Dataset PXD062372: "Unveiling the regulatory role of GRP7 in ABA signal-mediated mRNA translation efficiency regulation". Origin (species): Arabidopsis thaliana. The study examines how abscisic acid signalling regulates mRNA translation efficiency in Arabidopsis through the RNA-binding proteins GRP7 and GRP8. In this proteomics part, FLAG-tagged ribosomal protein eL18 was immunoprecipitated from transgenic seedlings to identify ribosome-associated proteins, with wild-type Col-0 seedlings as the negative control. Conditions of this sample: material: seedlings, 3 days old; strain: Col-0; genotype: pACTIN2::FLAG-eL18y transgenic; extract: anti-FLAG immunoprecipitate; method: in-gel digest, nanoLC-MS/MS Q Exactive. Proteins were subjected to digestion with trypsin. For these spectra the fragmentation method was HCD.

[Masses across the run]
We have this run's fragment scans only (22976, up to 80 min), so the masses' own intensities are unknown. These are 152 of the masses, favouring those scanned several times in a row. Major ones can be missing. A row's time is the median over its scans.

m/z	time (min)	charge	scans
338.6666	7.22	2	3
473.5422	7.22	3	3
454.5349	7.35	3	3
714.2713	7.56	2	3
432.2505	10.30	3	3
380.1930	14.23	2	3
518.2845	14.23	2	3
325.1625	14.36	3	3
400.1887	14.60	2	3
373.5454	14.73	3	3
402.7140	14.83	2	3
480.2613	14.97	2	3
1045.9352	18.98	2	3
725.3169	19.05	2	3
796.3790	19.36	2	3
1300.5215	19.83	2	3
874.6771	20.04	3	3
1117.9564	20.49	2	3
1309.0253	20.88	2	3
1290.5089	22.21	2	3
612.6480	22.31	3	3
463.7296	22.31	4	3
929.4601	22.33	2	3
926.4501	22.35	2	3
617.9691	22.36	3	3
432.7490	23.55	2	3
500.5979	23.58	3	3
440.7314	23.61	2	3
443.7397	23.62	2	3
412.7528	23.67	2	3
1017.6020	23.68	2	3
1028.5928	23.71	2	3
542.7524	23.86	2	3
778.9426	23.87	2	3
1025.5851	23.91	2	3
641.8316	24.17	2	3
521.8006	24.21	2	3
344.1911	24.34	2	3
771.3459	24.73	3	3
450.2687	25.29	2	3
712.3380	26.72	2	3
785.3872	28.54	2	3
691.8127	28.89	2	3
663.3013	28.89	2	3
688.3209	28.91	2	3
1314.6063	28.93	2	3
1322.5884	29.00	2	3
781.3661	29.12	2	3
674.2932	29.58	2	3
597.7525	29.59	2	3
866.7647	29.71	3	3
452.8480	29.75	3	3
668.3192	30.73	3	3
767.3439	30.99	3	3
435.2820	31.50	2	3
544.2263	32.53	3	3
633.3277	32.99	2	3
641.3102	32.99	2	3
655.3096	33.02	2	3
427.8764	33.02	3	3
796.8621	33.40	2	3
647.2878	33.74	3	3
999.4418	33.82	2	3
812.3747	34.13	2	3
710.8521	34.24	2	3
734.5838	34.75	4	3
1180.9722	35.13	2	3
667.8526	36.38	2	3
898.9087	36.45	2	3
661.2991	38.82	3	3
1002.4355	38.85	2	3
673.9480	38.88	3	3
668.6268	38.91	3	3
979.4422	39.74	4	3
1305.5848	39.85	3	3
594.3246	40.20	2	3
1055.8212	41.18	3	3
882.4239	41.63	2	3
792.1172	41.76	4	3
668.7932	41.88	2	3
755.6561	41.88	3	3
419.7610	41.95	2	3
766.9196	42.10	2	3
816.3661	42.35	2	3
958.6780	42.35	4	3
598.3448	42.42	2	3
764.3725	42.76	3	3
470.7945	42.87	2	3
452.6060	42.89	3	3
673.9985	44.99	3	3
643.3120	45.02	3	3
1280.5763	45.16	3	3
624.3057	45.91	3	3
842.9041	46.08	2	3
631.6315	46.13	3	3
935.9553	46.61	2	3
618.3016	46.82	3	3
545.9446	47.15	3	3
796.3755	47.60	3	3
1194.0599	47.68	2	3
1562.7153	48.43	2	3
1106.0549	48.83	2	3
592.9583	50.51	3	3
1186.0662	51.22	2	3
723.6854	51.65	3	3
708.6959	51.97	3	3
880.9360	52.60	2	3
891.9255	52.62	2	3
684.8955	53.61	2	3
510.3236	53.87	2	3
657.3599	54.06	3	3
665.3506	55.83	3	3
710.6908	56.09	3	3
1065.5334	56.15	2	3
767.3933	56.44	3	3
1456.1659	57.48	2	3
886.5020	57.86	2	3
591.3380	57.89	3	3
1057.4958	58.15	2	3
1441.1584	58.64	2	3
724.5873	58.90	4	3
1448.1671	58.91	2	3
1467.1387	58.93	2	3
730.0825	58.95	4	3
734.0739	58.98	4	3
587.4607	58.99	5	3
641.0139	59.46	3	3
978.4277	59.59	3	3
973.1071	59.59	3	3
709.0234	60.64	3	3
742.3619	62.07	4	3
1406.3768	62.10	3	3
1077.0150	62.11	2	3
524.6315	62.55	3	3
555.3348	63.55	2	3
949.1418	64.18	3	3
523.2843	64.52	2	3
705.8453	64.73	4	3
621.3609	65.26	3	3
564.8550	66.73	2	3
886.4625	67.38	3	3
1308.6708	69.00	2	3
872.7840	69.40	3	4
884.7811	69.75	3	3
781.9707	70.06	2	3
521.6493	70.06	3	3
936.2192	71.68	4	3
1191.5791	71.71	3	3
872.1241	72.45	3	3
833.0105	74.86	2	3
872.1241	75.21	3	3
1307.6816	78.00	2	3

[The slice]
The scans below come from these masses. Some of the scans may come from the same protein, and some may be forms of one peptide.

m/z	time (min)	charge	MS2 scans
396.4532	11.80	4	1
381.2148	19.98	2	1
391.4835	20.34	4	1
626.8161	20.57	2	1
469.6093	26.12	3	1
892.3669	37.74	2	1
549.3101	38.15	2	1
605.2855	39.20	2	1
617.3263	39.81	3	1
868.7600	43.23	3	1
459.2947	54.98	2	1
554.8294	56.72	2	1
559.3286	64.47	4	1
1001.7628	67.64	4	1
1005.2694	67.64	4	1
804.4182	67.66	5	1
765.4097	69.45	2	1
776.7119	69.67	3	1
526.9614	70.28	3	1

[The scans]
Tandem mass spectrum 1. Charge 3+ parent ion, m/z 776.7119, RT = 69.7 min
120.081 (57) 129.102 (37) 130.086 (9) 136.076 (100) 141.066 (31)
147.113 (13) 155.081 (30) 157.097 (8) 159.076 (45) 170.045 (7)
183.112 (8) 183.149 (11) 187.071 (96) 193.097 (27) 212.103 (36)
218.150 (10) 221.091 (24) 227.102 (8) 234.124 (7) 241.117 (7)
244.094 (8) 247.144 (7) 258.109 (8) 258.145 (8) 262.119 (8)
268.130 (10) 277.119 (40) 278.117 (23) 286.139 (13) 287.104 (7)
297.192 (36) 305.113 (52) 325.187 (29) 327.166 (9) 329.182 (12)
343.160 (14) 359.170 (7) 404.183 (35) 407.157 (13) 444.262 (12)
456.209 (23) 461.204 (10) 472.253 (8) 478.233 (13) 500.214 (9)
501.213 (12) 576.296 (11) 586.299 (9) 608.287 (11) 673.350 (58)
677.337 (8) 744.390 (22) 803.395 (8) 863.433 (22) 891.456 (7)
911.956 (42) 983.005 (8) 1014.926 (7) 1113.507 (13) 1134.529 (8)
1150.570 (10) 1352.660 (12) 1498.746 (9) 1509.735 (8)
Peak annotations: none
Proposed peptide: no reliable match

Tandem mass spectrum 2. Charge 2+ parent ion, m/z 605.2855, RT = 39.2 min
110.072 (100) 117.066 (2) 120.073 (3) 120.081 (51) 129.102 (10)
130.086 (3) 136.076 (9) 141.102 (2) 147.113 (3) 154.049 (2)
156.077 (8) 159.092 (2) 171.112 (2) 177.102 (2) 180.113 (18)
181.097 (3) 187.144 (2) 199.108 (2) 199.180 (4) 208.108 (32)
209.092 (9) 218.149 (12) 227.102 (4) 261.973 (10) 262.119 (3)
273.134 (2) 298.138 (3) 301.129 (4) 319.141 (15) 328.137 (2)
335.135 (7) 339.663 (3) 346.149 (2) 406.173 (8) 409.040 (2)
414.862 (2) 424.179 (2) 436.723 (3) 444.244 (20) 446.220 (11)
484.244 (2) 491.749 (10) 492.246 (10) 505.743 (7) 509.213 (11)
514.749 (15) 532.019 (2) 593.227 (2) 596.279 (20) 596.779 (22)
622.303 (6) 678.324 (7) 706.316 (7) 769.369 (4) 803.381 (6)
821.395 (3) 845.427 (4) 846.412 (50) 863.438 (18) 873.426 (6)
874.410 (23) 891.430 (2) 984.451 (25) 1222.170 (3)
Peak annotations: none
Proposed peptide: no peptide assigned

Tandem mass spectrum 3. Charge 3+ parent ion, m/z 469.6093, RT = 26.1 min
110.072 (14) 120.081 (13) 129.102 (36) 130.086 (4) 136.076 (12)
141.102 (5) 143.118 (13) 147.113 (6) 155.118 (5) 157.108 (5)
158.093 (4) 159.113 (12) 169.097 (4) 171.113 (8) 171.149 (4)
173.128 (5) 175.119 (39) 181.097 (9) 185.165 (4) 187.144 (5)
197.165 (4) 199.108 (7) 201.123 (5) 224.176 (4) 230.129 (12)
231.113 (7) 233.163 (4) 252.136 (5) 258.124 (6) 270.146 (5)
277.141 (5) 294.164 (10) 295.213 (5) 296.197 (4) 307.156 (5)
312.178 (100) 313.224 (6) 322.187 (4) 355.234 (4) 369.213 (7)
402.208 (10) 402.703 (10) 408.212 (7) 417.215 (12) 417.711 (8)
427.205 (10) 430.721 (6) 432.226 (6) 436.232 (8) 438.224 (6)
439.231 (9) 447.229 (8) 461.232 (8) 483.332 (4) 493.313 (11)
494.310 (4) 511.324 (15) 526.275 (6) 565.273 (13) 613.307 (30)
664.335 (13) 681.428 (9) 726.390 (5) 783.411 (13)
Peak annotations: 175.119 is y1 +R; 312.178 is y2 +H; 427.205 is y3 +D; 526.275 is y4 +V; 613.307 is y5 +S; 307.156 is y5(2+); 726.390 is y6 +I; 783.411 is y7 +G; 313.224 is b3 +KLA; 511.324 is b5 +PT; 681.428 is b7 +IG; 157.108 is y1-H2O; 158.093 is y1-NH3; 224.176 is b2-H2O; 295.213 is b3-H2O; 296.197 is b3-NH3; 493.313 is b5-H2O; 483.332 is a5; 141.102 is internal AP-CO; 143.118 is internal IG-CO; 169.097 is internal AP; 171.113 is internal IG; 173.128 is internal IS-CO; 181.097 is internal PT-H2O; 199.108 is internal PT; 201.123 is internal IS; 252.136 is internal APT-H2O; 270.146 is internal APT; 369.213 is internal PTIG; 110.072 is imm. H
Proposed peptide: KLAPTIGISVDHR - 0.99
From: Large ribosomal subunit protein eL13x (RPL13D, Q9FF90)

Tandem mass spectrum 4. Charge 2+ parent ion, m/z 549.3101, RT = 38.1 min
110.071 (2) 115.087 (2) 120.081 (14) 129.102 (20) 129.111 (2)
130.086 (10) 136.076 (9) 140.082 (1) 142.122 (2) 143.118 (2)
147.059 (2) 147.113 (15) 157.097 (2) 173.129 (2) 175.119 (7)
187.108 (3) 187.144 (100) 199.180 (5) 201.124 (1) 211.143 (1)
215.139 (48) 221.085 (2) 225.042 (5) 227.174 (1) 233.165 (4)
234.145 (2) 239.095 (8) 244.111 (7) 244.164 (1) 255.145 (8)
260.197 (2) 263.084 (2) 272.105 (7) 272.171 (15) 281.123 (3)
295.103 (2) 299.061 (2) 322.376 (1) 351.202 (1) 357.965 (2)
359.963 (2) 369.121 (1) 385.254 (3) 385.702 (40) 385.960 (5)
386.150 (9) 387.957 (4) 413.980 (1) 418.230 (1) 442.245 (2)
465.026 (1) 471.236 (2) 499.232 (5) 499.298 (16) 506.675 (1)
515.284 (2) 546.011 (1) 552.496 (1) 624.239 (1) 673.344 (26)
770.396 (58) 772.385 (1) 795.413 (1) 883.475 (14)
Peak annotations: 175.119 is y1 +R; 272.171 is y2 +P; 385.254 is y3 +L; 499.298 is y4 +N; 673.344 is y5 +C(pam); 770.396 is y6 +P; 385.702 is y6(2+); 883.475 is y7 +L; 442.245 is y7(2+); 215.139 is b2 +TI; 255.145 is y2-NH3; 187.144 is a2; 199.180 is internal IL-CO; 211.143 is internal LP; 227.174 is internal IL; 244.111 is internal PC(pam)-CO; 272.105 is internal PC(pam); 386.150 is internal PC(pam)N; 499.232 is internal LPC(pam)N
Proposed peptide: TILPC(pam)NLPR - 0.90
From: Porphobilinogen deaminase, chloroplastic (HEMC, Q43316)

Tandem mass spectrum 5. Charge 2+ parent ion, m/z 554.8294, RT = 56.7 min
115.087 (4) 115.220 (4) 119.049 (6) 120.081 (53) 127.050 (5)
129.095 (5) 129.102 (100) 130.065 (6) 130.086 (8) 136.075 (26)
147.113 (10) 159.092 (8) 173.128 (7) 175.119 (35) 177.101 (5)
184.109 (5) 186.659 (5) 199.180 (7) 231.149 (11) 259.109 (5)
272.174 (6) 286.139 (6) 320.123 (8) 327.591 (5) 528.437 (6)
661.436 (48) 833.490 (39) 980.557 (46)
Peak annotations: 175.119 is y1 +R; 661.436 is y5; 833.490 is y7 +GD; 980.557 is y8 +F; 286.139 is internal GDL; 320.123 is internal FGD; 120.081 is imm. F
Proposed peptide: KFGDLFLLR - 0.90
From: Trans-cinnamate 4-monooxygenase (CYP73A5, P92994)

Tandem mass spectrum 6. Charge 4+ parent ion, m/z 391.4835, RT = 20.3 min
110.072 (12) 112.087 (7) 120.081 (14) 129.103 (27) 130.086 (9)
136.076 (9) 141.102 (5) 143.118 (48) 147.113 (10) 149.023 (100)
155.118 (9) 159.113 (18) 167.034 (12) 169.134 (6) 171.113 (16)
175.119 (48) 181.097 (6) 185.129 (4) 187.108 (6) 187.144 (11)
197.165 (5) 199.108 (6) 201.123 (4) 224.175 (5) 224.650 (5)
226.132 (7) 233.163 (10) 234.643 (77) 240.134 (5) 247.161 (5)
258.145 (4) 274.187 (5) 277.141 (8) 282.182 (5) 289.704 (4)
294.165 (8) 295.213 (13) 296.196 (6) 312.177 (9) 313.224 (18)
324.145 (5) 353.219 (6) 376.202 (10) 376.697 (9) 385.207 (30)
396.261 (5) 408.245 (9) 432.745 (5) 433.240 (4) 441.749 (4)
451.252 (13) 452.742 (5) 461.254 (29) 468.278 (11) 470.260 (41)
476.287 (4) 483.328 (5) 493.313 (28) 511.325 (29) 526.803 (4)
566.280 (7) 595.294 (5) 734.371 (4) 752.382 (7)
Relative to scan 3, the neutral mass is about 156.10 Da heavier. The peaks in common include scan 3's b3, b5 and y1. Shifted by that mass, divided by the ion's charge: scan 3's y2 to 468.278 (y3 here), y5(2+) to 385.207 (y6(2+) here).
Peak annotations: 175.119 is y1 +R; 468.278 is y3 +HR; 234.643 is y3(2+); 385.207 is y6(2+) +SVD; 441.749 is y7(2+) +I; 470.260 is y8(2+) +G; 526.803 is y9(2+) +I; 313.224 is b3 +KLA; 511.325 is b5 +PT; 451.252 is y3-NH3; 226.132 is y3-NH3(2+); 566.280 is y4-NH3; 752.382 is y6-NH3; 376.202 is y6-H2O(2+); 376.697 is y6-NH3(2+); 432.745 is y7-H2O(2+); 433.240 is y7-NH3(2+); 461.254 is y8-H2O(2+); 224.175 is b2-H2O; 295.213 is b3-H2O; 296.196 is b3-NH3; 493.313 is b5-H2O; 247.161 is b5-H2O(2+); 483.328 is a5; 143.118 is internal IG-CO; 159.113 is internal SV-CO; 171.113 is internal IG; 181.097 is internal PT-H2O; 185.129 is internal LA; 187.108 is internal SV; 199.108 is internal PT; 201.123 is internal IS; 240.134 is internal GIS-H2O; 258.145 is internal GIS; 282.182 is internal LAP; 294.165 is internal HR; 110.072 is imm. H; 112.087 is imm. R-NH3
Proposed peptide: KLAPTIGISVDHRR - 0.99
From: Large ribosomal subunit protein eL13x (RPL13D, Q9FF90)

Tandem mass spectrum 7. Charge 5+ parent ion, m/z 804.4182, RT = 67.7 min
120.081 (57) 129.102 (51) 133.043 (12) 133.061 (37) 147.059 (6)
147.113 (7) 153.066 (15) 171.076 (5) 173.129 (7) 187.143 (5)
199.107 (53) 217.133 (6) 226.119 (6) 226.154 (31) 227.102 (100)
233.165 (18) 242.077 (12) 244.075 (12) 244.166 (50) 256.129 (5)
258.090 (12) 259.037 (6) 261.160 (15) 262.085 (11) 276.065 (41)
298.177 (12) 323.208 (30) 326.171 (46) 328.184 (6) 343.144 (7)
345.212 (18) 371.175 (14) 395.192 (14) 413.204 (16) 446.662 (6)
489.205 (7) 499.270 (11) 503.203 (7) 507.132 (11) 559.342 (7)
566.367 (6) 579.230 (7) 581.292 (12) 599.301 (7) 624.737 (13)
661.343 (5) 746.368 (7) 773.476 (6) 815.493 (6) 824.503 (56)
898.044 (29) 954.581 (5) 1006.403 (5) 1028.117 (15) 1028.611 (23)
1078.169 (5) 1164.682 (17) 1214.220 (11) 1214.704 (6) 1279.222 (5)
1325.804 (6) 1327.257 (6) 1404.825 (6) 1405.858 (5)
Peak annotations: 147.113 is y1 +K; 244.166 is y2 +P; 345.212 is y3 +T; 559.342 is y5 +TL; 773.476 is y7 +TI; 1325.804 is y12; 824.503 is y15(2+) +PPK; 898.044 is y16(2+) +F; 954.581 is y17(2+) +I; 1028.117 is y18(2+) +F; 1164.682 is y21(2+) +SSV; 1214.220 is y22(2+) +V; 1327.257 is y24(2+) +PE; 276.065 is b2 +DC(cam); 507.132 is b4 +GC(pam); 446.662 is b7(2+) +KPC(cam); 503.203 is b8(2+) +I; 129.102 is y1-H2O; 226.154 is y2-H2O; 328.184 is y3-NH3; 815.493 is y15-H2O(2+); 624.737 is b10-H2O(2+); 298.177 is internal TVP; 323.208 is internal PPK; 326.171 is internal VPE; 371.175 is internal PC(cam)I; 413.204 is internal PEVS; 499.270 is internal KPC(cam)I; 599.301 is internal PEVSSV; 120.081 is imm. F; 133.043 is imm. C(cam); 1028.611 is y18(2+) M+1
Proposed peptide: DC(cam)GC(pam)KPC(cam)IC(cam)TVPEVSSVFIFPPKPKDVLTITLTPK - 0.70; another sequence or form - 0.30

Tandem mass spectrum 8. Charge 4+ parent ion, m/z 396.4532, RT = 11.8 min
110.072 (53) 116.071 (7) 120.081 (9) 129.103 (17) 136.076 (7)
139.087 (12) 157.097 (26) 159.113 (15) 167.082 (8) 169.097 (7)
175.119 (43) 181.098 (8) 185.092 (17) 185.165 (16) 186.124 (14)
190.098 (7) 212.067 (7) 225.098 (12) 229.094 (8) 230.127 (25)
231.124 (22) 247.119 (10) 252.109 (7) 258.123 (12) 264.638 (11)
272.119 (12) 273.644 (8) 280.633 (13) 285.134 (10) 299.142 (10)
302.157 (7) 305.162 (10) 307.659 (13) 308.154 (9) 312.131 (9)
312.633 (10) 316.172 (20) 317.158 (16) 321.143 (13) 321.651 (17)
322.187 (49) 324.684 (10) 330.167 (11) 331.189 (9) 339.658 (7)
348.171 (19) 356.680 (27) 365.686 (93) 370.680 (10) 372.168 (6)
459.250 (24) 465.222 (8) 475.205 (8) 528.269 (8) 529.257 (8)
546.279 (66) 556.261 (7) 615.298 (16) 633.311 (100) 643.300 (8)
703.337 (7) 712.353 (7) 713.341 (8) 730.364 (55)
Peak annotations: 175.119 is y1 +R; 322.187 is y2 +F; 459.250 is y3 +H; 230.127 is y3(2+); 546.279 is y4 +S; 273.644 is y4(2+); 633.311 is y5 +S; 317.158 is y5(2+); 730.364 is y6 +P; 365.686 is y6(2+); 321.143 is b5(2+); 370.680 is b6(2+) +V; 305.162 is y2-NH3; 528.269 is y4-H2O; 529.257 is y4-NH3; 264.638 is y4-H2O(2+); 615.298 is y5-H2O; 308.154 is y5-H2O(2+); 712.353 is y6-H2O; 713.341 is y6-NH3; 356.680 is y6-H2O(2+); 312.633 is b5-NH3(2+); 157.097 is internal PS-CO; 167.082 is internal PS-H2O; 185.092 is internal PS; 225.098 is internal SH; 229.094 is internal NN; 252.109 is internal HN; 285.134 is internal HF; 312.131 is internal SSH; 372.168 is internal SHF; 465.222 is internal HNNV; 110.072 is imm. H; 120.081 is imm. F
Proposed peptide: M(ox)KHNNVIPSSHFR - 0.99
From: Large ribosomal subunit protein eL13x (RPL13D, Q9FF90)

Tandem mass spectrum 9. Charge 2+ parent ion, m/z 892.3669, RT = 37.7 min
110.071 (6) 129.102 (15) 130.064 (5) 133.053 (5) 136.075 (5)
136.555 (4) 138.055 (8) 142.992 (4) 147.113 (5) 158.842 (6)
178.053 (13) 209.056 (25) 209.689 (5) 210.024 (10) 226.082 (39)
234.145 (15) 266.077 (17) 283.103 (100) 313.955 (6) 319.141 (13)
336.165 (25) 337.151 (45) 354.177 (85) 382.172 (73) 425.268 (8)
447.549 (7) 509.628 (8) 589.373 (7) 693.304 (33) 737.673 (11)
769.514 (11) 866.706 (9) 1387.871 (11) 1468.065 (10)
Peak annotations: none
Proposed peptide: unknown

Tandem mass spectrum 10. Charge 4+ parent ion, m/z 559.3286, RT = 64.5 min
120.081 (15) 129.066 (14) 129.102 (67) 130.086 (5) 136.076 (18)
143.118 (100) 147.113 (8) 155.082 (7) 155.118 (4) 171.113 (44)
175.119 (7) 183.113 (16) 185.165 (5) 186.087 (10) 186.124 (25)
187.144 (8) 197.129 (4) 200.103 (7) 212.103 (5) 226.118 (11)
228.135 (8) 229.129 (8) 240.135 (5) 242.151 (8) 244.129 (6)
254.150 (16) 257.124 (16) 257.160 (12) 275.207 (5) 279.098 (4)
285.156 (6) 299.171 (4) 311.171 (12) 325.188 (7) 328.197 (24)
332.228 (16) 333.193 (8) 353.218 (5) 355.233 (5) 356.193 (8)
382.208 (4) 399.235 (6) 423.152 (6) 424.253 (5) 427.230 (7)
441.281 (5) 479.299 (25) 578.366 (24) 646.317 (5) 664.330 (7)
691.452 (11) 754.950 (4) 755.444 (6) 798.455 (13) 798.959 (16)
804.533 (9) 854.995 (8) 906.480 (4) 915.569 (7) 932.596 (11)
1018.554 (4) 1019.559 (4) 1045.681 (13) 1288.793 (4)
Peak annotations: 147.113 is y1 +K; 275.207 is y2 +K; 332.228 is y3 +G; 479.299 is y4 +F; 578.366 is y5 +V; 691.452 is y6 +I; 804.533 is y7 +L; 932.596 is y8 +Q; 1045.681 is y9 +L; 1288.793 is y11 +DK; 754.950 is y13(2+) +GY; 798.455 is y14(2+) +S; 854.995 is y15(2+) +L; 171.113 is b2 +AV; 242.151 is b3 +A; 299.171 is b4 +G; 427.230 is b6 +AG; 129.102 is y1-H2O; 130.086 is y1-NH3; 915.569 is y8-NH3; 143.118 is a2; 399.235 is a6; 129.066 is internal AG; 186.087 is internal GAG; 186.124 is internal GK; 200.103 is internal AGA; 228.135 is internal VAG; 244.129 is internal DK; 257.124 is internal AGAG; 279.098 is internal YD; 285.156 is internal GAGV; 333.193 is internal FGK; 355.233 is internal LQL; 423.152 is internal SGYD; 120.081 is imm. F; 136.076 is imm. Y; 798.959 is y14(2+) M+1
Proposed peptide: AVAGAGVLSGYDKLQLIVFGKK - 0.99
From: ADP,ATP carrier protein 1, mitochondrial (AAC1, P31167)

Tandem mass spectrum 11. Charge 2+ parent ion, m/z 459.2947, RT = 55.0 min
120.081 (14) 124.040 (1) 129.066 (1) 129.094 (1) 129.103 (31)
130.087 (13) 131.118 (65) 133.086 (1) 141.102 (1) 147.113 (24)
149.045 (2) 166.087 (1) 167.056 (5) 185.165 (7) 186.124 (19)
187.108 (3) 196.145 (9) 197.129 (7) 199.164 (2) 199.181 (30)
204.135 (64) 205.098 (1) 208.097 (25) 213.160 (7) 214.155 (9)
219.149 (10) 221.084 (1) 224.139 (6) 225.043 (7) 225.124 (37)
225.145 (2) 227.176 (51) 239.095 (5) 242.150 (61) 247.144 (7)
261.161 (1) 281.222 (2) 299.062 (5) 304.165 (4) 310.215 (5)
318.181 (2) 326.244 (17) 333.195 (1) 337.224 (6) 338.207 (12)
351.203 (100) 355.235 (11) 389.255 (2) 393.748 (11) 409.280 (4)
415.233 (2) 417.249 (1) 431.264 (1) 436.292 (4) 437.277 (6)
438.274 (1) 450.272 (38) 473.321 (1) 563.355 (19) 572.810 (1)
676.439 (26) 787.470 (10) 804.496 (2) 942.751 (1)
Peak annotations: 147.113 is y1 +K; 204.135 is y2 +G; 351.203 is y3 +F; 450.272 is y4 +V; 563.355 is y5 +I; 676.439 is y6 +L; 804.496 is y7 +Q; 242.150 is b2 +LQ; 355.235 is b3 +L; 129.103 is y1-H2O; 130.087 is y1-NH3; 186.124 is y2-H2O; 187.108 is y2-NH3; 333.195 is y3-H2O; 787.470 is y7-NH3; 224.139 is b2-H2O; 225.124 is b2-NH3; 337.224 is b3-H2O; 338.207 is b3-NH3; 214.155 is a2; 185.165 is internal IV-CO; 199.181 is internal LI-CO; 205.098 is internal FG; 213.160 is internal IV; 219.149 is internal VF-CO; 227.176 is internal LI; 247.144 is internal VF; 304.165 is internal VFG; 326.244 is internal LIV; 417.249 is internal IVFG; 120.081 is imm. F
Proposed peptide: LQLIVFGK - 0.99
From: ADP,ATP carrier protein 1, mitochondrial (AAC1, P31167) (or a close relative)

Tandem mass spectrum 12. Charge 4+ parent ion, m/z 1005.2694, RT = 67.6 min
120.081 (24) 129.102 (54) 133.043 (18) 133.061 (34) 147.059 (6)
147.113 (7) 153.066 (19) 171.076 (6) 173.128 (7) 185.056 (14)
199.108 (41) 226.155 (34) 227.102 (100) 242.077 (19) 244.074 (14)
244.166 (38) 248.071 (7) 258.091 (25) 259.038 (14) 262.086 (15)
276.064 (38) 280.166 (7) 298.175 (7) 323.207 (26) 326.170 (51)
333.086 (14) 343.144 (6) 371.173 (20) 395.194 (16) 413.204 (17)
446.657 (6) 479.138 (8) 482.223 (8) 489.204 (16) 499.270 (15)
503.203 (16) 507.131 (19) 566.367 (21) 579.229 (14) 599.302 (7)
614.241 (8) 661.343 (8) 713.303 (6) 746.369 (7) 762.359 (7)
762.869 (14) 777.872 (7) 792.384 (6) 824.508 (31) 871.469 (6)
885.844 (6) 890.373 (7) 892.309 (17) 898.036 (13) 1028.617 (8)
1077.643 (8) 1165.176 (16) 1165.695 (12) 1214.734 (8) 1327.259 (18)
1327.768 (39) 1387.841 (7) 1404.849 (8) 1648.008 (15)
Peak annotations: 147.113 is y1 +K; 244.166 is y2 +P; 1648.008 is y15; 824.508 is y15(2+); 898.036 is y16(2+) +F; 1077.643 is y19(2+) +VFI; 1327.259 is y24(2+); 276.064 is b2 +DC(cam); 333.086 is b3 +G; 507.131 is b4 +C(pam); 892.309 is b7 +KPC(cam); 446.657 is b7(2+); 503.203 is b8(2+) +I; 129.102 is y1-H2O; 226.155 is y2-H2O; 248.071 is a2; 479.138 is a4; 280.166 is internal TVP-H2O; 298.175 is internal TVP; 323.207 is internal PPK; 326.170 is internal VPE; 371.173 is internal PC(cam)I; 413.204 is internal PEVS; 499.270 is internal KPC(cam)I; 599.302 is internal PEVSSV; 120.081 is imm. F; 133.043 is imm. C(cam); 1327.768 is y24(2+) M+1
Proposed peptide: DC(cam)GC(pam)KPC(cam)IC(cam)TVPEVSSVFIFPPKPKDVLTITLTPK - 0.40; another sequence or form - 0.60

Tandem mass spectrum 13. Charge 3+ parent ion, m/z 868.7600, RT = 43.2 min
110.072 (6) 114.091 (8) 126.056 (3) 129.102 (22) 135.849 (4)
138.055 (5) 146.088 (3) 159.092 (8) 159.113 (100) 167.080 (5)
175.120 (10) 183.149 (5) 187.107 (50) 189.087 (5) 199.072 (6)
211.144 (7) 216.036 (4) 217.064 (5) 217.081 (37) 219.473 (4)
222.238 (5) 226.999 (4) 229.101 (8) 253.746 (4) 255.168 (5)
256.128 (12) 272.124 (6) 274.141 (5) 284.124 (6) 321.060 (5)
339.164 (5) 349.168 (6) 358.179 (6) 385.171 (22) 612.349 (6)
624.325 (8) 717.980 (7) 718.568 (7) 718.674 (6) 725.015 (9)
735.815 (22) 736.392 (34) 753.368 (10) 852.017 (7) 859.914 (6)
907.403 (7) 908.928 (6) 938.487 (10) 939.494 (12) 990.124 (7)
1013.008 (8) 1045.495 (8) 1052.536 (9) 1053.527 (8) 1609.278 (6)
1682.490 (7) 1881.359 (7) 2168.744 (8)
Peak annotations: 175.120 is y1 +R; 349.168 is y2 +C(pam); 624.325 is y4 +FK; 753.368 is y5 +E; 938.487 is y7 +GK; 1052.536 is y8 +N; 187.107 is b2 +SV; 274.141 is b3 +S; 256.128 is b3-H2O; 385.171 is b4-H2O; 159.113 is a2; 183.149 is internal LP-CO; 189.087 is internal SE-CO; 199.072 is internal SE-H2O; 211.144 is internal LP; 217.081 is internal SE; 358.179 is internal PIM(ox); 110.072 is imm. H; 159.092 is imm. W; 939.494 is y7 M+1
Proposed peptide: SVSELPIM(ox)HQDWLNGKEFKC(pam)R - 0.35; SVSELPIMHQDW(ox)LNGKEFKC(pam)R - 0.05; another sequence or form - 0.60

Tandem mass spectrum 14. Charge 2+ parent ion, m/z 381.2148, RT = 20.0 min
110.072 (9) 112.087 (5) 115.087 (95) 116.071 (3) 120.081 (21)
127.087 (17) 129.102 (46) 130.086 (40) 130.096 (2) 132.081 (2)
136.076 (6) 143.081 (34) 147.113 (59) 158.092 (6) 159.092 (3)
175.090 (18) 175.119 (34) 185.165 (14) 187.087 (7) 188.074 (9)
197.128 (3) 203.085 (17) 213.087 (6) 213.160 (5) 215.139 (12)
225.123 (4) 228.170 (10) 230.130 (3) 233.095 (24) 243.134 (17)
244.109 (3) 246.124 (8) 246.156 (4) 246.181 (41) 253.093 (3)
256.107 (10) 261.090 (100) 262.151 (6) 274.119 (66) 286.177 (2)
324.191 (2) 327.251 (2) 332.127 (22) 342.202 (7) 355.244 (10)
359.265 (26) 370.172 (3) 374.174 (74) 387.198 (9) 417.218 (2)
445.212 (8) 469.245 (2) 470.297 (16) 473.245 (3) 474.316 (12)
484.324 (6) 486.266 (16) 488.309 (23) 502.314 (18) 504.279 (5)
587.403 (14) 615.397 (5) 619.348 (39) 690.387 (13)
Peak annotations: 147.113 is y1 +K; 246.181 is y2 +V; 359.265 is y3 +L; 488.309 is y4 +E; 619.348 is y5 +M; 690.387 is y6 +A; 143.081 is b2 +AA; 274.119 is b3 +M; 129.102 is y1-H2O; 130.086 is y1-NH3; 228.170 is y2-H2O; 470.297 is y4-H2O; 256.107 is b3-H2O; 115.087 is a2; 246.124 is a3; 175.090 is internal AM-CO; 185.165 is internal LV-CO; 203.085 is internal AM; 213.160 is internal LV; 215.139 is internal EL-CO; 225.123 is internal EL-H2O; 233.095 is internal ME-CO; 243.134 is internal EL; 261.090 is internal ME; 324.191 is internal ELV-H2O; 332.127 is internal AME; 342.202 is internal ELV; 374.174 is internal MEL; 445.212 is internal AMEL; 473.245 is internal MELV
Proposed peptide: AAMELVK - 0.99
From: Large ribosomal subunit protein eL13x (RPL13D, Q9FF90) (or a close relative)

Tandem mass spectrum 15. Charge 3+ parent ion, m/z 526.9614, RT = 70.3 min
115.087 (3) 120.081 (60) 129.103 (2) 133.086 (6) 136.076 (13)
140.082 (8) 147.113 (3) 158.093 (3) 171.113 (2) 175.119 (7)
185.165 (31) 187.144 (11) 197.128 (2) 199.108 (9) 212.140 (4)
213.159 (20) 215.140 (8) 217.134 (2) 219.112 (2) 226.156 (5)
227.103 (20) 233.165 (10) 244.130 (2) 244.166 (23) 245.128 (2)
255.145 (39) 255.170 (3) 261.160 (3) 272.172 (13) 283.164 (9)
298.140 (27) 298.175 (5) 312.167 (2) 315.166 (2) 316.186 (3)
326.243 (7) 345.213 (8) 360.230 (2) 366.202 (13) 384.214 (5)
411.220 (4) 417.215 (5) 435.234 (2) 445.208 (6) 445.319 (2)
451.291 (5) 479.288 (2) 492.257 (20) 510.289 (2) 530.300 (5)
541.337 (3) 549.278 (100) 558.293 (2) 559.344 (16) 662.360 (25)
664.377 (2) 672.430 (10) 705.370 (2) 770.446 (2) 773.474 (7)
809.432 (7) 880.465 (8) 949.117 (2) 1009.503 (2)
Peak annotations: 175.119 is y1 +R; 272.172 is y2 +P; 435.234 is y3 +Y; 492.257 is y4 +G; 549.278 is y5 +G; 662.360 is y6 +I; 809.432 is y7 +F; 880.465 is y8 +A; 1009.503 is y9 +E; 213.159 is b2 +LV; 326.243 is b3 +L; 770.446 is b7; 158.093 is y1-NH3; 255.145 is y2-NH3; 185.165 is a2; 171.113 is internal IG; 199.108 is internal PE-CO; 217.134 is internal FP-CO; 219.112 is internal AF; 227.103 is internal PE; 233.165 is internal LF-CO; 245.128 is internal FP; 261.160 is internal LF; 298.140 is internal PEA; 360.230 is internal VLF; 445.208 is internal FPEA; 558.293 is internal PEAFI; 120.081 is imm. F; 136.076 is imm. Y
Proposed peptide: LVLFPEAFIGGYPR - 0.99
From: Nitrilase 3 (NIT3, P46010)

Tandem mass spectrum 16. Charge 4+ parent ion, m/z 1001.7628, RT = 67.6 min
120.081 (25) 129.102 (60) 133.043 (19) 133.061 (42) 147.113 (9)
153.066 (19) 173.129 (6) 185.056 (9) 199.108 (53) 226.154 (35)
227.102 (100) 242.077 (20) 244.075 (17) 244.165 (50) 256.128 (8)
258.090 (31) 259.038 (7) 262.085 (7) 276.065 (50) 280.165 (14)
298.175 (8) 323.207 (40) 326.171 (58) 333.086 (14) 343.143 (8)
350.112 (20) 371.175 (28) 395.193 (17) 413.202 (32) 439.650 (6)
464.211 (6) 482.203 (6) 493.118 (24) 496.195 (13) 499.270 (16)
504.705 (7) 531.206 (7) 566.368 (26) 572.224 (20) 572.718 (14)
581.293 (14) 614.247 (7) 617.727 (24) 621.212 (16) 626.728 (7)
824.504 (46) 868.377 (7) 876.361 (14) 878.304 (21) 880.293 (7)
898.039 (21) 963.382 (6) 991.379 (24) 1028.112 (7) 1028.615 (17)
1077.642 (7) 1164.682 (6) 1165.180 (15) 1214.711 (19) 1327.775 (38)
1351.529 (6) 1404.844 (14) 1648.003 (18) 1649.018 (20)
Peak annotations: 147.113 is y1 +K; 244.165 is y2 +P; 1648.003 is y15; 824.504 is y15(2+); 898.039 is y16(2+) +F; 1028.112 is y18(2+) +FI; 1077.642 is y19(2+) +V; 1164.682 is y21(2+) +SS; 276.065 is b2 +DC(cam); 333.086 is b3 +G; 493.118 is b4 +C(cam); 621.212 is b5 +K; 439.650 is b7(2+) +PC(cam); 991.379 is b8 +I; 496.195 is b8(2+); 626.728 is b10(2+) +C(cam)T; 1351.529 is b11 +V; 129.102 is y1-H2O; 226.154 is y2-H2O; 617.727 is b10-H2O(2+); 963.382 is a8; 280.165 is internal TVP-H2O; 298.175 is internal TVP; 323.207 is internal PPK; 326.171 is internal VPE; 371.175 is internal PC(cam)I; 413.202 is internal PEVS; 499.270 is internal KPC(cam)I; 531.206 is internal PC(cam)IC(cam); 120.081 is imm. F; 133.043 is imm. C(cam); 1028.615 is y18(2+) M+1; 1165.180 is y21(2+) M+1; 1649.018 is y15 M+1
Proposed peptide: DC(cam)GC(cam)KPC(cam)IC(cam)TVPEVSSVFIFPPKPKDVLTITLTPK - 0.90

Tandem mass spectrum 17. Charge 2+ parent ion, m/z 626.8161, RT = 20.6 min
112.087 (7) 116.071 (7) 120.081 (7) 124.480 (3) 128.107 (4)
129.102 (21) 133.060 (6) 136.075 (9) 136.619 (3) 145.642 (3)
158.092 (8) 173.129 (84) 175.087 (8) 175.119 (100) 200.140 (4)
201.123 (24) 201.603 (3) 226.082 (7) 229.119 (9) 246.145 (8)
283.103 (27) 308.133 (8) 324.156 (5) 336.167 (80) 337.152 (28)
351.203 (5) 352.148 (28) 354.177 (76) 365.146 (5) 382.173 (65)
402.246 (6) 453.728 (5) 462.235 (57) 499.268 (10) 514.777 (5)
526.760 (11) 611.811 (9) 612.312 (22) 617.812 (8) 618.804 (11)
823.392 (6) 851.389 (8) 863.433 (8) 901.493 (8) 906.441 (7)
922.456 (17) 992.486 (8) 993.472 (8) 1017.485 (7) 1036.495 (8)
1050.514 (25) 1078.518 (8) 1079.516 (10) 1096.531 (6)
Peak annotations: none
Proposed peptide: unidentified

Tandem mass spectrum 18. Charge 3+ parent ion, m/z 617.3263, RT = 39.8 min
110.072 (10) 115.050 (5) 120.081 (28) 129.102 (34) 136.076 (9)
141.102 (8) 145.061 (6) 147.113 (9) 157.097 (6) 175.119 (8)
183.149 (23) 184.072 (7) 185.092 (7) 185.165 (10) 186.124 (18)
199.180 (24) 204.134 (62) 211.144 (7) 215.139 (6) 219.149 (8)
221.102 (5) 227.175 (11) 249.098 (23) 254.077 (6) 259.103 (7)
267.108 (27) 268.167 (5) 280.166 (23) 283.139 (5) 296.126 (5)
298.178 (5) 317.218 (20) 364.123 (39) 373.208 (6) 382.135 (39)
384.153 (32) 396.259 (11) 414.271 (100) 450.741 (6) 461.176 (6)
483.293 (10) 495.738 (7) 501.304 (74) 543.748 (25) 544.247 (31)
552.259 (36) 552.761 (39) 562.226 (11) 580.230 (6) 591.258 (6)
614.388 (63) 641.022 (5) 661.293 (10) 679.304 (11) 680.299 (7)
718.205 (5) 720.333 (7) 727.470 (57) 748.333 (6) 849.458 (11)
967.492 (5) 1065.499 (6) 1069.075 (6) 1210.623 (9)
Peak annotations: 147.113 is y1 +K; 204.134 is y2 +G; 317.218 is y3 +L; 414.271 is y4 +P; 501.304 is y5 +S; 614.388 is y6 +I; 727.470 is y7 +I; 267.108 is b2 +EH; 382.135 is b3 +D; 580.230 is b5 +PT; 679.304 is b6 +V; 129.102 is y1-H2O; 186.124 is y2-H2O; 396.259 is y4-H2O; 483.293 is y5-H2O; 249.098 is b2-H2O; 364.123 is b3-H2O; 461.176 is b4-H2O; 562.226 is b5-H2O; 661.293 is b6-H2O; 115.050 is internal GG; 145.061 is internal SG; 157.097 is internal SP-CO; 183.149 is internal PL-CO; 185.092 is internal SP; 199.180 is internal II-CO; 211.144 is internal PL; 227.175 is internal II; 259.103 is internal SGGG; 268.167 is internal PLG; 280.166 is internal PTV-H2O; 298.178 is internal PTV; 110.072 is imm. H
Proposed peptide: EHDPTVSGGGSVIISPLGK - 0.99
From: Nitrilase 3 (NIT3, P46010)

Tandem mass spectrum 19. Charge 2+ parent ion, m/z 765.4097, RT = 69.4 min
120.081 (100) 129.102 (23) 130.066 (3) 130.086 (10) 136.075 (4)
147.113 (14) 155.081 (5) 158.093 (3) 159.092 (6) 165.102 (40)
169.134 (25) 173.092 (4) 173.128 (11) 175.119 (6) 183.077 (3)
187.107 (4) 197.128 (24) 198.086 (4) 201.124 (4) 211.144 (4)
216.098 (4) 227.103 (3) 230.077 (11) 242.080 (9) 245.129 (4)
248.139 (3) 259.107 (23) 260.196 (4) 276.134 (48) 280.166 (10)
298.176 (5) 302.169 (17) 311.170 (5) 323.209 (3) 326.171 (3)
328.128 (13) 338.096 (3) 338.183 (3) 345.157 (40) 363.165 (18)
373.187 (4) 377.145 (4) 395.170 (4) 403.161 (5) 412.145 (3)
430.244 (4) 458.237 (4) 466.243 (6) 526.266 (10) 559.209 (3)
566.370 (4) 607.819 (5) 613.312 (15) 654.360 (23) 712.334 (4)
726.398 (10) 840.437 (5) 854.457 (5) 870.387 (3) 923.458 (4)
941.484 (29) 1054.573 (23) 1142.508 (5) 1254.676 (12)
Peak annotations: 175.119 is y1 +R; 338.183 is y2 +Y; 466.243 is y3 +Q; 613.312 is y4 +F; 726.398 is y5 +L; 854.457 is y6 +Q; 941.484 is y7 +S; 1054.573 is y8 +I; 1254.676 is y10 +SI; 276.134 is b2 +FQ; 363.165 is b3 +S; 158.093 is y1-NH3; 923.458 is y7-H2O; 259.107 is b2-NH3; 345.157 is b3-H2O; 458.237 is b4-H2O; 248.139 is a2; 173.128 is internal SI-CO; 198.086 is internal QS-H2O; 201.124 is internal SI; 216.098 is internal QS; 120.081 is imm. F; 136.075 is imm. Y
Proposed peptide: FQSIISQLFQYR - 0.99
From: ATP-dependent Clp protease proteolytic subunit 5, chloroplastic (CLPP5, Q9S834)

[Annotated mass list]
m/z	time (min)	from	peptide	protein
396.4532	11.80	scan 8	M(ox)KHNNVIPSSHFR	RPL13D
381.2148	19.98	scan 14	AAMELVK	RPL13D (or a close relative)
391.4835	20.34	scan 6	KLAPTIGISVDHRR	RPL13D
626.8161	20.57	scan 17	unknown	-
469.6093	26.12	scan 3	KLAPTIGISVDHR	RPL13D
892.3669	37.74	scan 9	unknown	-
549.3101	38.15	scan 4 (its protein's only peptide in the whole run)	TILPC(pam)NLPR	HEMC (rests on one peptide)
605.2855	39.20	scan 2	unknown	-
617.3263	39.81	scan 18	EHDPTVSGGGSVIISPLGK	NIT3
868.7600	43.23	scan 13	SVSELPIM(ox)HQDWLNGKEFKC(pam)R (only a guess)	-
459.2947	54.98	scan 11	LQLIVFGK	AAC1 (or a close relative)
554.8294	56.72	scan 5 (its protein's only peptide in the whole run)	KFGDLFLLR	CYP73A5 (rests on one peptide)
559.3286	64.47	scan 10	AVAGAGVLSGYDKLQLIVFGKK	AAC1
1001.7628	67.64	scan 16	DC(cam)GC(cam)KPC(cam)IC(cam)TVPEVSSVFIFPPKPKDVLTITLTPK	-
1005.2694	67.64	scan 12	DC(cam)GC(pam)KPC(cam)IC(cam)TVPEVSSVFIFPPKPKDVLTITLTPK (only a guess)	-
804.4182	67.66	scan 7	DC(cam)GC(pam)KPC(cam)IC(cam)TVPEVSSVFIFPPKPKDVLTITLTPK (uncertain)	-
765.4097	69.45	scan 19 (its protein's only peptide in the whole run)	FQSIISQLFQYR	CLPP5 (rests on one peptide)
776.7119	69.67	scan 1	unknown	-
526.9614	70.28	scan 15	LVLFPEAFIGGYPR	NIT3

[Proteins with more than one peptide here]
- Scans 3, 6, 8 and 14: 4 peptides of Large ribosomal subunit protein eL13x (RPL13D, Q9FF90). These scans cover residues 1-13, 87-100 and 160-166 of its 206 residues. 1 of the peptides could also come from a close relative.
- Scans 10 and 11: 2 peptides of ADP,ATP carrier protein 1, mitochondrial (AAC1, P31167). These scans cover residues 354-375 of its 381 residues. 1 of the peptides could also come from a close relative.
- Scans 15 and 18: 2 peptides of Nitrilase 3 (NIT3, P46010). These scans cover residues 60-73 and 260-278 of its 346 residues.